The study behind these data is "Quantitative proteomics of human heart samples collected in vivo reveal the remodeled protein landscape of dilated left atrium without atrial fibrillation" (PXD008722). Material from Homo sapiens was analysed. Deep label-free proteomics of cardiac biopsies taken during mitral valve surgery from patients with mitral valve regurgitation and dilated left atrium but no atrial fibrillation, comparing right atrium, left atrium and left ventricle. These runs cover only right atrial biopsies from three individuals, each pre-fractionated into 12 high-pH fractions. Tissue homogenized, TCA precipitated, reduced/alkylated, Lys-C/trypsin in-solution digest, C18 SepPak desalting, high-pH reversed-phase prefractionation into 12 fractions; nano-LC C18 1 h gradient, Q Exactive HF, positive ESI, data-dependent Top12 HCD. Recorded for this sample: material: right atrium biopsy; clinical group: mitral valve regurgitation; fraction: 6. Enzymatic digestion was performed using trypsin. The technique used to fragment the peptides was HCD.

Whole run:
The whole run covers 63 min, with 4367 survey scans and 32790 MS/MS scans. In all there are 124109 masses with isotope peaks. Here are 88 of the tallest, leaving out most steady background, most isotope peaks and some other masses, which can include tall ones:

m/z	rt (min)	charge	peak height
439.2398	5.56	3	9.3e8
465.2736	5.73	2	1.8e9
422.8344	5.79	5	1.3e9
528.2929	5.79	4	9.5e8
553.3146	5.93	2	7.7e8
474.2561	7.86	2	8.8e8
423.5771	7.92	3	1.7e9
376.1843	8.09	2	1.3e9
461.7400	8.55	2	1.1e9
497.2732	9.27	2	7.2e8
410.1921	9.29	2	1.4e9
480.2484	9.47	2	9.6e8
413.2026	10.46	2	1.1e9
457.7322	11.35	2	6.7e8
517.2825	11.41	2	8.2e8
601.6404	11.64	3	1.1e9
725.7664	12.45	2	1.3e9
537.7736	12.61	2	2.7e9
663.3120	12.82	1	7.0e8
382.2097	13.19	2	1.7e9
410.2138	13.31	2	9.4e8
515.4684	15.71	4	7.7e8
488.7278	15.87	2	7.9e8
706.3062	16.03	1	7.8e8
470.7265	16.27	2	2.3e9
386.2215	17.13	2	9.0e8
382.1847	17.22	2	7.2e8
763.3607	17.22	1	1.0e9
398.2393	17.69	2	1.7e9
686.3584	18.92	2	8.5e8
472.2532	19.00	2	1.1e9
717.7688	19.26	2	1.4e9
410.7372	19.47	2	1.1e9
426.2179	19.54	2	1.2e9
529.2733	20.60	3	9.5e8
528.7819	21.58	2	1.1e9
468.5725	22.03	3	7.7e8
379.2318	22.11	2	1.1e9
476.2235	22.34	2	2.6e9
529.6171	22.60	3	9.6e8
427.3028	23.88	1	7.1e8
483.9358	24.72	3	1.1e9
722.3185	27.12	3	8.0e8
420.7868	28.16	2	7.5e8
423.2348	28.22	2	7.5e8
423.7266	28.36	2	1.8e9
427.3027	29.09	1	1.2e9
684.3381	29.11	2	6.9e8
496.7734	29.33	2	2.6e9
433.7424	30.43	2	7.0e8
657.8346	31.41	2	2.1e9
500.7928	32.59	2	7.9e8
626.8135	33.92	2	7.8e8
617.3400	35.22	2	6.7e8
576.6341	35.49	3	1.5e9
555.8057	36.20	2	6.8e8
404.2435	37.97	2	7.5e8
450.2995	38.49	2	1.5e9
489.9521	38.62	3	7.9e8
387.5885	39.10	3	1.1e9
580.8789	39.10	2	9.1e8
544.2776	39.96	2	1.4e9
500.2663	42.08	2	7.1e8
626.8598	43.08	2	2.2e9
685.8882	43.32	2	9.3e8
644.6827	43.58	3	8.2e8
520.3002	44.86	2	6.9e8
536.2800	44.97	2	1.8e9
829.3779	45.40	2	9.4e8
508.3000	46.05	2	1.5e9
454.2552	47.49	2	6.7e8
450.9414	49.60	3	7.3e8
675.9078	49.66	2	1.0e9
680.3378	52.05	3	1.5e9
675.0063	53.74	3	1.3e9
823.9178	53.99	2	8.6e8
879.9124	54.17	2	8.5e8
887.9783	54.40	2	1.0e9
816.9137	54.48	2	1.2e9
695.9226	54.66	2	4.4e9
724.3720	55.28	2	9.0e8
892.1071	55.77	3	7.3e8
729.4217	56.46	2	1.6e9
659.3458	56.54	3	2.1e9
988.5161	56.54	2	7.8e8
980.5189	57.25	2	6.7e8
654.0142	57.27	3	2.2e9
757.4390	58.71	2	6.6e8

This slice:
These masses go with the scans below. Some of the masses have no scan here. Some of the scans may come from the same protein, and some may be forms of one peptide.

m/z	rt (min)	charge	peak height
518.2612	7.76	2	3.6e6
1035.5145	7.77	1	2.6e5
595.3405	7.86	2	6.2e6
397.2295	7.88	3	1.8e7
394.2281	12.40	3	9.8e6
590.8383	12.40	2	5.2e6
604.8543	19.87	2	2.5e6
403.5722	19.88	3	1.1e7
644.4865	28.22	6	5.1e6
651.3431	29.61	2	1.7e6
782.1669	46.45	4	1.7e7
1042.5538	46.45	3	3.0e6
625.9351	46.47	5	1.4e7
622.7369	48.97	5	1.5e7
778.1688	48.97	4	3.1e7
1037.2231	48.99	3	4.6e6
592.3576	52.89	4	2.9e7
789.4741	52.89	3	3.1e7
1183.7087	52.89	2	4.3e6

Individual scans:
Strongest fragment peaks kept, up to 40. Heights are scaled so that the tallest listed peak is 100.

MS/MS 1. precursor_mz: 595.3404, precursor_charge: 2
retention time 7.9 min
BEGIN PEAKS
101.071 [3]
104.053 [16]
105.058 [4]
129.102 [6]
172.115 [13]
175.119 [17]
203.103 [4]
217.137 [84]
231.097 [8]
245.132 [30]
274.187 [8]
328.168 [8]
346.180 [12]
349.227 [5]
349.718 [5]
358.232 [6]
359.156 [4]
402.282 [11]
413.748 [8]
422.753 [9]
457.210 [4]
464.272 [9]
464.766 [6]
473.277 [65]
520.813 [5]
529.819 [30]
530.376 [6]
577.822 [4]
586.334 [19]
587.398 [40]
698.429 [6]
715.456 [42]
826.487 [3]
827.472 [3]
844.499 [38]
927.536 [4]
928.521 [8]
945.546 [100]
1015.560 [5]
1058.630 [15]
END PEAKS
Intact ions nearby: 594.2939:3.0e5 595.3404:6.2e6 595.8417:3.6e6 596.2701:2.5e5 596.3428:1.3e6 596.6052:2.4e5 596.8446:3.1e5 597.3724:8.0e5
Interpretation: MLTEQGKKVR
Confidence: 99%
Fragment annotation: 175.119: y1; 274.187: y2; 402.282: y3; 530.376: y4; 587.398: y5; 715.456: y6; 358.232: y6^2+; 844.499: y7; 422.753: y7^2+; 945.546: y8; 473.277: y8^2+; 1058.630: y9; 529.819: y9^2+; 245.132: b2; 346.180: b3; 1015.560: b9; 698.429: y6-NH3; 349.718: y6-NH3^2+; 826.487: y7-H2O; 827.472: y7-NH3; 413.748: y7-H2O^2+; 927.536: y8-H2O; 928.521: y8-NH3; 464.272: y8-H2O^2+; 464.766: y8-NH3^2+; 520.813: y9-H2O^2+; 328.168: b3-H2O; 457.210: b4-H2O; 217.137: a2; 586.334: prec-H2O^2+; 203.103: TE-CO internal; 231.097: TE internal; 359.156: TEQ internal; 101.071: immonium Q; 104.053: immonium M

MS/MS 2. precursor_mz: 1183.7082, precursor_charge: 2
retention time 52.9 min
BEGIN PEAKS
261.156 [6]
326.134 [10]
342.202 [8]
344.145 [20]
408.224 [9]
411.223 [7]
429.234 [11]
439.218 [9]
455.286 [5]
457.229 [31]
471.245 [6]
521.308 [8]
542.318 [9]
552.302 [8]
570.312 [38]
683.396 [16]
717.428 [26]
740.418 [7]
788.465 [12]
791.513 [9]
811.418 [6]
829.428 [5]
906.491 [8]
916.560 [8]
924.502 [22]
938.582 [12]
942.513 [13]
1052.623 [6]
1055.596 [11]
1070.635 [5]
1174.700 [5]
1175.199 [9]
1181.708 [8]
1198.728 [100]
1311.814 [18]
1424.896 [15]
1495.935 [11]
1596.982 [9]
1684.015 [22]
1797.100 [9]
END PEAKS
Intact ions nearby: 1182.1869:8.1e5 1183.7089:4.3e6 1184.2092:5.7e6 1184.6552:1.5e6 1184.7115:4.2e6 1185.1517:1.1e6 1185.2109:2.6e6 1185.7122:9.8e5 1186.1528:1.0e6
Interpretation: EVDILISTALIPGKKAPVLFNK
Confidence: 99%
Fragment annotation: 261.156: y2; 408.224: y3; 521.308: y4; 717.428: y6; 788.465: y7; 916.560: y8; 1198.728: y11; 1311.814: y12; 1424.896: y13; 1495.935: y14; 1596.982: y15; 1684.015: y16; 1797.100: y17; 344.145: b3; 457.229: b4; 570.312: b5; 683.396: b6; 942.513: b9; 1055.596: b10; 1181.708: y11-NH3; 326.134: b3-H2O; 439.218: b4-H2O; 552.302: b5-H2O; 924.502: b9-H2O; 429.234: a4; 542.318: a5; 1174.700: prec-H2O^2+; 1175.199: prec-NH3^2+; 342.202: DIL internal; 455.286: DILI internal

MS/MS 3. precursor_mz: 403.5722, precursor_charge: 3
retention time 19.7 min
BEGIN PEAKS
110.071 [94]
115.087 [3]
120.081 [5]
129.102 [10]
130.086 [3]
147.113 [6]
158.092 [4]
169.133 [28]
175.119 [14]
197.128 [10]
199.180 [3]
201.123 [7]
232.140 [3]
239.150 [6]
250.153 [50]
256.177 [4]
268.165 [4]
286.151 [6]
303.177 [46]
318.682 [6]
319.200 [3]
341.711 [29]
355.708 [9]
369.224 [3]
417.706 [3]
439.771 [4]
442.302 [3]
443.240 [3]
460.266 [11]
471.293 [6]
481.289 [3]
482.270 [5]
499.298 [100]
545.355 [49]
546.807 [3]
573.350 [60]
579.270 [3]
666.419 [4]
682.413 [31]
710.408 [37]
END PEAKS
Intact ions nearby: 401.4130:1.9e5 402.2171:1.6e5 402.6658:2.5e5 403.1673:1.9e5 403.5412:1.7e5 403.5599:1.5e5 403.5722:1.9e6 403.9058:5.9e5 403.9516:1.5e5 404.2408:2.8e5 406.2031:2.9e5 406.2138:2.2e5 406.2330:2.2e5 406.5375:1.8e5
Interpretation: VRFGIHPVAGR
Confidence: 99%
Fragment annotation: 175.119: y1; 232.140: y2; 303.177: y3; 499.298: y5; 250.153: y5^2+; 318.682: y6^2+; 256.177: b2; 460.266: b4; 573.350: b5; 710.408: b6; 355.708: b6^2+; 158.092: y1-NH3; 286.151: y3-NH3; 482.270: y5-NH3; 546.807: y10-NH3^2+; 239.150: b2-NH3; 120.081: b2-NH3^2+; 443.240: b4-NH3; 545.355: a5; 682.413: a6; 169.133: PV-CO internal; 197.128: PV internal; 268.165: PVA internal; 110.071: immonium H

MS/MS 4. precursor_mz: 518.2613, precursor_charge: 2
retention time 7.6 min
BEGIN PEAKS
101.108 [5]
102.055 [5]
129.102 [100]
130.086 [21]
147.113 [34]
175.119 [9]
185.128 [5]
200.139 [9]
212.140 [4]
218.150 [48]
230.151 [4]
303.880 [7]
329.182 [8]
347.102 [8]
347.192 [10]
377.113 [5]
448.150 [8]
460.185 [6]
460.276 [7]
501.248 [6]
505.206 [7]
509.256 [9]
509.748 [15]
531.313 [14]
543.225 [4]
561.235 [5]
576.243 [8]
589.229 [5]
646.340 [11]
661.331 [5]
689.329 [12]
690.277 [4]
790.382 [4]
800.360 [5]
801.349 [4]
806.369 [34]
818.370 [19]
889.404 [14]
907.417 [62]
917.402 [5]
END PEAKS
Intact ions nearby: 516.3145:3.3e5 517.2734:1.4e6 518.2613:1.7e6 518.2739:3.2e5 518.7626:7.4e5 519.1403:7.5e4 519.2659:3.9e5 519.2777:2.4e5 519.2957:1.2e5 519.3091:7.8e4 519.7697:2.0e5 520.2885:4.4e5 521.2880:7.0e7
Interpretation: KTC[Carbamidomethyl]DALQ[Deamidated]AK
Confidence: 99%
Fragment annotation: 147.113: y1; 218.150: y2; 347.192: y3; 460.276: y4; 531.313: y5; 646.340: y6; 806.369: y7; 907.417: y8; 230.151: b2; 505.206: b4; 576.243: b5; 689.329: b6; 818.370: b7; 889.404: b8; 129.102: y1-H2O; 130.086: y1-NH3; 200.139: y2-H2O; 329.182: y3-H2O; 212.140: b2-H2O; 800.360: b7-H2O; 801.349: b7-NH3; 101.108: a1; 661.331: a6; 509.256: prec-H2O^2+; 509.748: prec-NH3^2+; 185.128: AL internal; 347.102: C[Carbamidomethyl]DA internal; 377.113: TC[Carbamidomethyl]D internal; 448.150: TC[Carbamidomethyl]DA internal; 460.185: C[Carbamidomethyl]DAL internal

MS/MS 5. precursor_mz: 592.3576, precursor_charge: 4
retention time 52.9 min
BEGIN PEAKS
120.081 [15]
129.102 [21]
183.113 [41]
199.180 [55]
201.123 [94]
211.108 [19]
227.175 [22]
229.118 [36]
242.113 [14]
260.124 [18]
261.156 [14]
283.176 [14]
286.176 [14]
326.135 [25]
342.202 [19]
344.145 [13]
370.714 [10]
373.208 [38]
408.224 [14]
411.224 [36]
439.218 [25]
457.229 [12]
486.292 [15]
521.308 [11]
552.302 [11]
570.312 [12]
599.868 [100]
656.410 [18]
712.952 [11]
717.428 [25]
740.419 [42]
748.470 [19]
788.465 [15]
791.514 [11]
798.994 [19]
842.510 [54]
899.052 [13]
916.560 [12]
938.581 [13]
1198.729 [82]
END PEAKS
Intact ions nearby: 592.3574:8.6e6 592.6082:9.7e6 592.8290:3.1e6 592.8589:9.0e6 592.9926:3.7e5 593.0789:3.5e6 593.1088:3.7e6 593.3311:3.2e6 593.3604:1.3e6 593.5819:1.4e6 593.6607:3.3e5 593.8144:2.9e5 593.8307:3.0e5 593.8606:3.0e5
The same neutral mass as scan 2, at another charge and at about the same time. Recurring here: that scan's b5, y2, y3, y4, y6, y7, y8 and y11.
Interpretation: EVDILISTALIPGKKAPVLFNK
Confidence: 99%
Fragment annotation: 261.156: y2; 408.224: y3; 521.308: y4; 717.428: y6; 788.465: y7; 916.560: y8; 1198.729: y11; 599.868: y11^2+; 656.410: y12^2+; 712.952: y13^2+; 748.470: y14^2+; 798.994: y15^2+; 842.510: y16^2+; 899.052: y17^2+; 229.118: b2; 344.145: b3; 457.229: b4; 570.312: b5; 129.102: y1-H2O; 211.108: b2-H2O; 326.135: b3-H2O; 439.218: b4-H2O; 552.302: b5-H2O; 201.123: a2; 199.180: IL-CO internal; 227.175: IL internal; 242.113: STA-H2O internal; 260.124: STA internal; 283.176: PGK internal; 286.176: TAL internal; 342.202: DIL internal; 373.208: ISTA internal; 120.081: immonium F

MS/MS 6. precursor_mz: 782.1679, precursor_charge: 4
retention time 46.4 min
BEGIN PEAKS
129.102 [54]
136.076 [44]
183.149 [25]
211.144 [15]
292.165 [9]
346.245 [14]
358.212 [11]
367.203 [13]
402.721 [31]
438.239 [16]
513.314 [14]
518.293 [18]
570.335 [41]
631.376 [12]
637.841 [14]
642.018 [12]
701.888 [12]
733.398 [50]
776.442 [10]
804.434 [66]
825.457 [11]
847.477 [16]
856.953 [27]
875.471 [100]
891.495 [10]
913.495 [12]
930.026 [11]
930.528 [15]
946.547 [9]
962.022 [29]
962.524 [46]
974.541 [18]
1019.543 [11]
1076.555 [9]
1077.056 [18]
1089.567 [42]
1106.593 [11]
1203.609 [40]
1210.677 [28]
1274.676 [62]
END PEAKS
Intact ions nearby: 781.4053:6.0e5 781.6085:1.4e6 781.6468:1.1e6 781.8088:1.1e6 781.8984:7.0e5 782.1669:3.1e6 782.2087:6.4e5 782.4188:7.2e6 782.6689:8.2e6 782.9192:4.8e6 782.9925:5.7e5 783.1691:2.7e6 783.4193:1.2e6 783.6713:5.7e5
Interpretation: RSLGVGYAAVDNPIFYKPNTAM[Oxidation]LLGDAKK
Confidence: 99%
Fragment annotation: 346.245: y3; 518.293: y5; 631.376: y6; 891.495: y8; 962.524: y9; 1274.676: y12; 637.841: y12^2+; 701.888: y13^2+; 856.953: y15^2+; 913.495: y16^2+; 962.022: y17^2+; 1076.555: y19^2+; 513.314: b5; 570.335: b6; 733.398: b7; 367.203: b7^2+; 804.434: b8; 402.721: b8^2+; 875.471: b9; 438.239: b9^2+; 974.541: b10; 1089.567: b11; 1203.609: b12; 129.102: y1-H2O; 1210.677: y12-CH4SO; 930.026: y17-CH4SO^2+; 776.442: a8; 847.477: a9; 946.547: a10; 183.149: PI-CO internal; 211.144: PI internal; 292.165: YK internal; 358.212: PIF internal; 136.076: immonium Y; 930.528: y17-CH4SO^2+ isotope; 1077.056: y19^2+ isotope

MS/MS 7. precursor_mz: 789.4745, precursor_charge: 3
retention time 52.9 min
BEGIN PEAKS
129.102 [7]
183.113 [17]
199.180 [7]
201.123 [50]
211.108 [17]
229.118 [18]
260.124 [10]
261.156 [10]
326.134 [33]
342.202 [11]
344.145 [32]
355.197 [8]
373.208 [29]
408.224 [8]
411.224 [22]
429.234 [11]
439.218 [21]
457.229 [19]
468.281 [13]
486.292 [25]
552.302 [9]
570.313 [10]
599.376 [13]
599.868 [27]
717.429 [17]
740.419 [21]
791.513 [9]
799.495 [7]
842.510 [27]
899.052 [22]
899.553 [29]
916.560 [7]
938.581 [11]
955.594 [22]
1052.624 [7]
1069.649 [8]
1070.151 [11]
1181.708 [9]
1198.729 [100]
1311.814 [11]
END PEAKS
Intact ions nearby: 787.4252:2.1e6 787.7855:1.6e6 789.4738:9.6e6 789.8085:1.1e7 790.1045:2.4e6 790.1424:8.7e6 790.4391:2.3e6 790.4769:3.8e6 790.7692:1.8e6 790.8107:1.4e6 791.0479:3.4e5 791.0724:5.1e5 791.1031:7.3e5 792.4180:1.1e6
The same neutral mass as scan 2, at another charge and at about the same time. Recurring here: scan 2's b4, b5, y2, y3, y6, y8, y11 and y12.
Interpretation: EVDILISTALIPGKKAPVLFNK
Confidence: 99%
Fragment annotation: 261.156: y2; 408.224: y3; 717.429: y6; 916.560: y8; 1198.729: y11; 599.868: y11^2+; 1311.814: y12; 842.510: y16^2+; 899.052: y17^2+; 955.594: y18^2+; 1069.649: y20^2+; 229.118: b2; 344.145: b3; 457.229: b4; 570.313: b5; 129.102: y1-H2O; 1181.708: y11-NH3; 211.108: b2-H2O; 326.134: b3-H2O; 439.218: b4-H2O; 552.302: b5-H2O; 201.123: a2; 429.234: a4; 260.124: STA internal; 342.202: DIL internal; 373.208: ISTA internal; 899.553: y17^2+ isotope; 1070.151: y20^2+ isotope

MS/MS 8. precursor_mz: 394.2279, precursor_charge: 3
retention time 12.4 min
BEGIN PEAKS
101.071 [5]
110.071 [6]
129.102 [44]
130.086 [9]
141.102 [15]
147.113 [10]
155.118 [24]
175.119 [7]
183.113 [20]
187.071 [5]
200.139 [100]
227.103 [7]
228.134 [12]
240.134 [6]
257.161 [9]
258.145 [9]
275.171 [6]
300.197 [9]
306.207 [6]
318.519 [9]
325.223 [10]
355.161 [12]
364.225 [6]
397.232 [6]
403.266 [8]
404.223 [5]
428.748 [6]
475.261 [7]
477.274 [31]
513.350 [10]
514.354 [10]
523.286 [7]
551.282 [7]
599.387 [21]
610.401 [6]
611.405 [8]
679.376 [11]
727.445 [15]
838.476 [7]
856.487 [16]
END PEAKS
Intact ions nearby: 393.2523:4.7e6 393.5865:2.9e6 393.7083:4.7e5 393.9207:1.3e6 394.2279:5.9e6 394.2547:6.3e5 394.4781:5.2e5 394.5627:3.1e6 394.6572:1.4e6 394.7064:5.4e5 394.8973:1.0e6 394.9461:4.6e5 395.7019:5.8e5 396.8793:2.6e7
Interpretation: NIPQ[Deamidated]GAPVKQK
Confidence: 99%
Fragment annotation: 147.113: y1; 275.171: y2; 403.266: y3; 599.387: y5; 300.197: y5^2+; 727.445: y7; 364.225: y7^2+; 856.487: y8; 428.748: y8^2+; 477.274: y9^2+; 318.519: y9^3+; 228.134: b2; 129.102: y1-H2O; 130.086: y1-NH3; 257.161: y2-H2O; 258.145: y2-NH3; 200.139: a2; 187.071: Q[Deamidated]G internal; 227.103: PQ[Deamidated] internal; 325.223: PVK internal; 355.161: PQ[Deamidated]GA internal; 551.282: PQ[Deamidated]GAPV internal; 101.071: immonium Q

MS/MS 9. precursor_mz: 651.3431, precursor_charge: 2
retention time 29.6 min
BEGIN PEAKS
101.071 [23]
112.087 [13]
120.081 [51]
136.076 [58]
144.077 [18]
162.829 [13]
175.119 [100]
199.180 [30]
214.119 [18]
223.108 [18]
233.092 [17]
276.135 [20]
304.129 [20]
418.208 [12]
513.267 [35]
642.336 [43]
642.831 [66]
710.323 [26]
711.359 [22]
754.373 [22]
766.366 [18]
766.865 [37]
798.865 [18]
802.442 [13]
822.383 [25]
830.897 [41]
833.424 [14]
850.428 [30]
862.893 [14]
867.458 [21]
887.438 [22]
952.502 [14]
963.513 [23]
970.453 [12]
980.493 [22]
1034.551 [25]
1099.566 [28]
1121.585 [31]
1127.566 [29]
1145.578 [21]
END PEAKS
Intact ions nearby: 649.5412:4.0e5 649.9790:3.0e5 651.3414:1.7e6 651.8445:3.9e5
Interpretation: YSALRQNFFR
Confidence: 99%
Fragment annotation: 175.119: y1; 711.359: y5; 867.458: y6; 833.424: b7; 980.493: b8; 1127.566: b9; 850.428: y6-NH3; 963.513: y7-NH3; 1034.551: y8-NH3; 1121.585: y9-NH3; 233.092: b2-H2O; 304.129: b3-H2O; 223.108: a2; 952.502: a8; 1099.566: a9; 642.336: prec-H2O^2+; 642.831: prec-NH3^2+; 101.071: immonium Q; 112.087: immonium R-NH3; 120.081: immonium F; 136.076: immonium Y

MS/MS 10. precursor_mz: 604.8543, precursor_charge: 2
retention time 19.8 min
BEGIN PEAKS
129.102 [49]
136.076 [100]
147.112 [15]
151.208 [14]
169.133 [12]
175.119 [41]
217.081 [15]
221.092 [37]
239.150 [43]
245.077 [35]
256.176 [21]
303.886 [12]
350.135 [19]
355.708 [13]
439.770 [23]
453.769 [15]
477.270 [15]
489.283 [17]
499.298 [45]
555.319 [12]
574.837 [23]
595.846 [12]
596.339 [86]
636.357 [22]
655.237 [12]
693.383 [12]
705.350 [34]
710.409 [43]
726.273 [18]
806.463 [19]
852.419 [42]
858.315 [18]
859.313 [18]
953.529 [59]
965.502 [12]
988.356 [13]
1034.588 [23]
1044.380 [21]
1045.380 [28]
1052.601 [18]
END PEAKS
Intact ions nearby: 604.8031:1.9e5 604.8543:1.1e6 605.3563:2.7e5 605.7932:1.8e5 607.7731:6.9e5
The same neutral mass as scan 3, in a different charge state and at about the same time. The peaks in common include scan 3's b2, b6, b6^2+, y1 and y5.
Interpretation: VRFGIHPVAGR
Confidence: 99%
Fragment annotation: 175.119: y1; 499.298: y5; 636.357: y6; 806.463: y8; 953.529: y9; 477.270: y9^2+; 555.319: y10^2+; 256.176: b2; 710.409: b6; 355.708: b6^2+; 453.769: b8^2+; 489.283: b9^2+; 1034.588: b10; 239.150: b2-NH3; 693.383: b6-NH3; 595.846: prec-H2O^2+; 596.339: prec-NH3^2+

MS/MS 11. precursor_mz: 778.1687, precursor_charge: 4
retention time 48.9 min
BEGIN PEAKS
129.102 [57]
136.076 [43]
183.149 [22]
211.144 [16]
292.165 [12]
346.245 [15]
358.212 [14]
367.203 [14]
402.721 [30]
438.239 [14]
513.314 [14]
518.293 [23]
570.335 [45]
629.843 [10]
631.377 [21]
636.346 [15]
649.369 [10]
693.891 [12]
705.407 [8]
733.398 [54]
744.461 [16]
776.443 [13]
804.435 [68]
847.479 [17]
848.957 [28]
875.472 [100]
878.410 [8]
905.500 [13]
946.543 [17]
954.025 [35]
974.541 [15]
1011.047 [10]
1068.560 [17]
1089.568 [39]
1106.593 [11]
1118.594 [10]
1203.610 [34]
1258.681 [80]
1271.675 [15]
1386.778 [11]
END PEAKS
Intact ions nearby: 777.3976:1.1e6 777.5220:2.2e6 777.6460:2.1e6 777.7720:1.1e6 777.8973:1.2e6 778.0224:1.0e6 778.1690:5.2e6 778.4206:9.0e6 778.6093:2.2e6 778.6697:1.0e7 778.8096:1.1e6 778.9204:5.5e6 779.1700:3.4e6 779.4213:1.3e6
Relative to scan 6, the neutral mass is about 16.00 Da lighter. The peaks in common include that scan's b9, b9^2+, b10, b11, b12, y3, y5 and y6. Moved by the same mass, divided by the ion's charge: that scan's y9 to 946.543, y12 to 1258.681, y12^2+ to 629.843, y13^2+ to 693.891, y15^2+ to 848.957.
Interpretation: RSLGVGYAAVDNPIFYKPNTAMLLGDAKK
Confidence: 99%
Fragment annotation: 346.245: y3; 518.293: y5; 631.377: y6; 744.461: y7; 946.543: y9; 1258.681: y12; 629.843: y12^2+; 1386.778: y13; 693.891: y13^2+; 848.957: y15^2+; 905.500: y16^2+; 954.025: y17^2+; 1011.047: y18^2+; 1068.560: y19^2+; 513.314: b5; 570.335: b6; 733.398: b7; 367.203: b7^2+; 804.435: b8; 402.721: b8^2+; 875.472: b9; 438.239: b9^2+; 974.541: b10; 1089.568: b11; 1203.610: b12; 129.102: y1-H2O; 705.407: a7; 776.443: a8; 847.479: a9; 183.149: PI-CO internal; 211.144: PI internal; 292.165: YK internal; 358.212: PIF internal; 649.369: PIFYK internal; 136.076: immonium Y

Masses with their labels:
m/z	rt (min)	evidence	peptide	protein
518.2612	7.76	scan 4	KTC[Carbamidomethyl]DALQ[Deamidated]AK	NNT
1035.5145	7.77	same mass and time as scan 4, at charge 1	KTC[Carbamidomethyl]DALQ[Deamidated]AK	NNT
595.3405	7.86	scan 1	MLTEQGKKVR	NNT
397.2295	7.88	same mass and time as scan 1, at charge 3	MLTEQGKKVR	NNT
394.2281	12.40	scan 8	NIPQ[Deamidated]GAPVKQK	NNT
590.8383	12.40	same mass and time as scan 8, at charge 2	NIPQ[Deamidated]GAPVKQK	NNT
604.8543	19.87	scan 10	VRFGIHPVAGR	NNT
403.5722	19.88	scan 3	VRFGIHPVAGR	NNT
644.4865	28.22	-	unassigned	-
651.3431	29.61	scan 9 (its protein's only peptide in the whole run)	YSALRQNFFR	TMEM205 (rests on one peptide)
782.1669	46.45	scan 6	RSLGVGYAAVDNPIFYKPNTAM[Oxidation]LLGDAKK	NNT
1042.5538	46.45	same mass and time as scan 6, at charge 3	RSLGVGYAAVDNPIFYKPNTAM[Oxidation]LLGDAKK	NNT
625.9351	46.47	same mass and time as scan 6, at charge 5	RSLGVGYAAVDNPIFYKPNTAM[Oxidation]LLGDAKK	NNT
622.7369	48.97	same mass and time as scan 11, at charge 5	RSLGVGYAAVDNPIFYKPNTAMLLGDAKK	NNT
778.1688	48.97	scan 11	RSLGVGYAAVDNPIFYKPNTAMLLGDAKK	NNT
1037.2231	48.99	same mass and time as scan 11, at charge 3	RSLGVGYAAVDNPIFYKPNTAMLLGDAKK	NNT
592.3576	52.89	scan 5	EVDILISTALIPGKKAPVLFNK	NNT
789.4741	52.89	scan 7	EVDILISTALIPGKKAPVLFNK	NNT
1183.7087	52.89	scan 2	EVDILISTALIPGKKAPVLFNK	NNT

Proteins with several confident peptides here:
- Scans 1, 2, 3, 4, 5, 6, 7, 8, 10 and 11: 6 peptides of NAD(P) transhydrogenase, mitochondrial (NNT, Q13423). These scans cover residues 310-331, 443-453, 950-968 and 1043-1079 of its 1086 residues.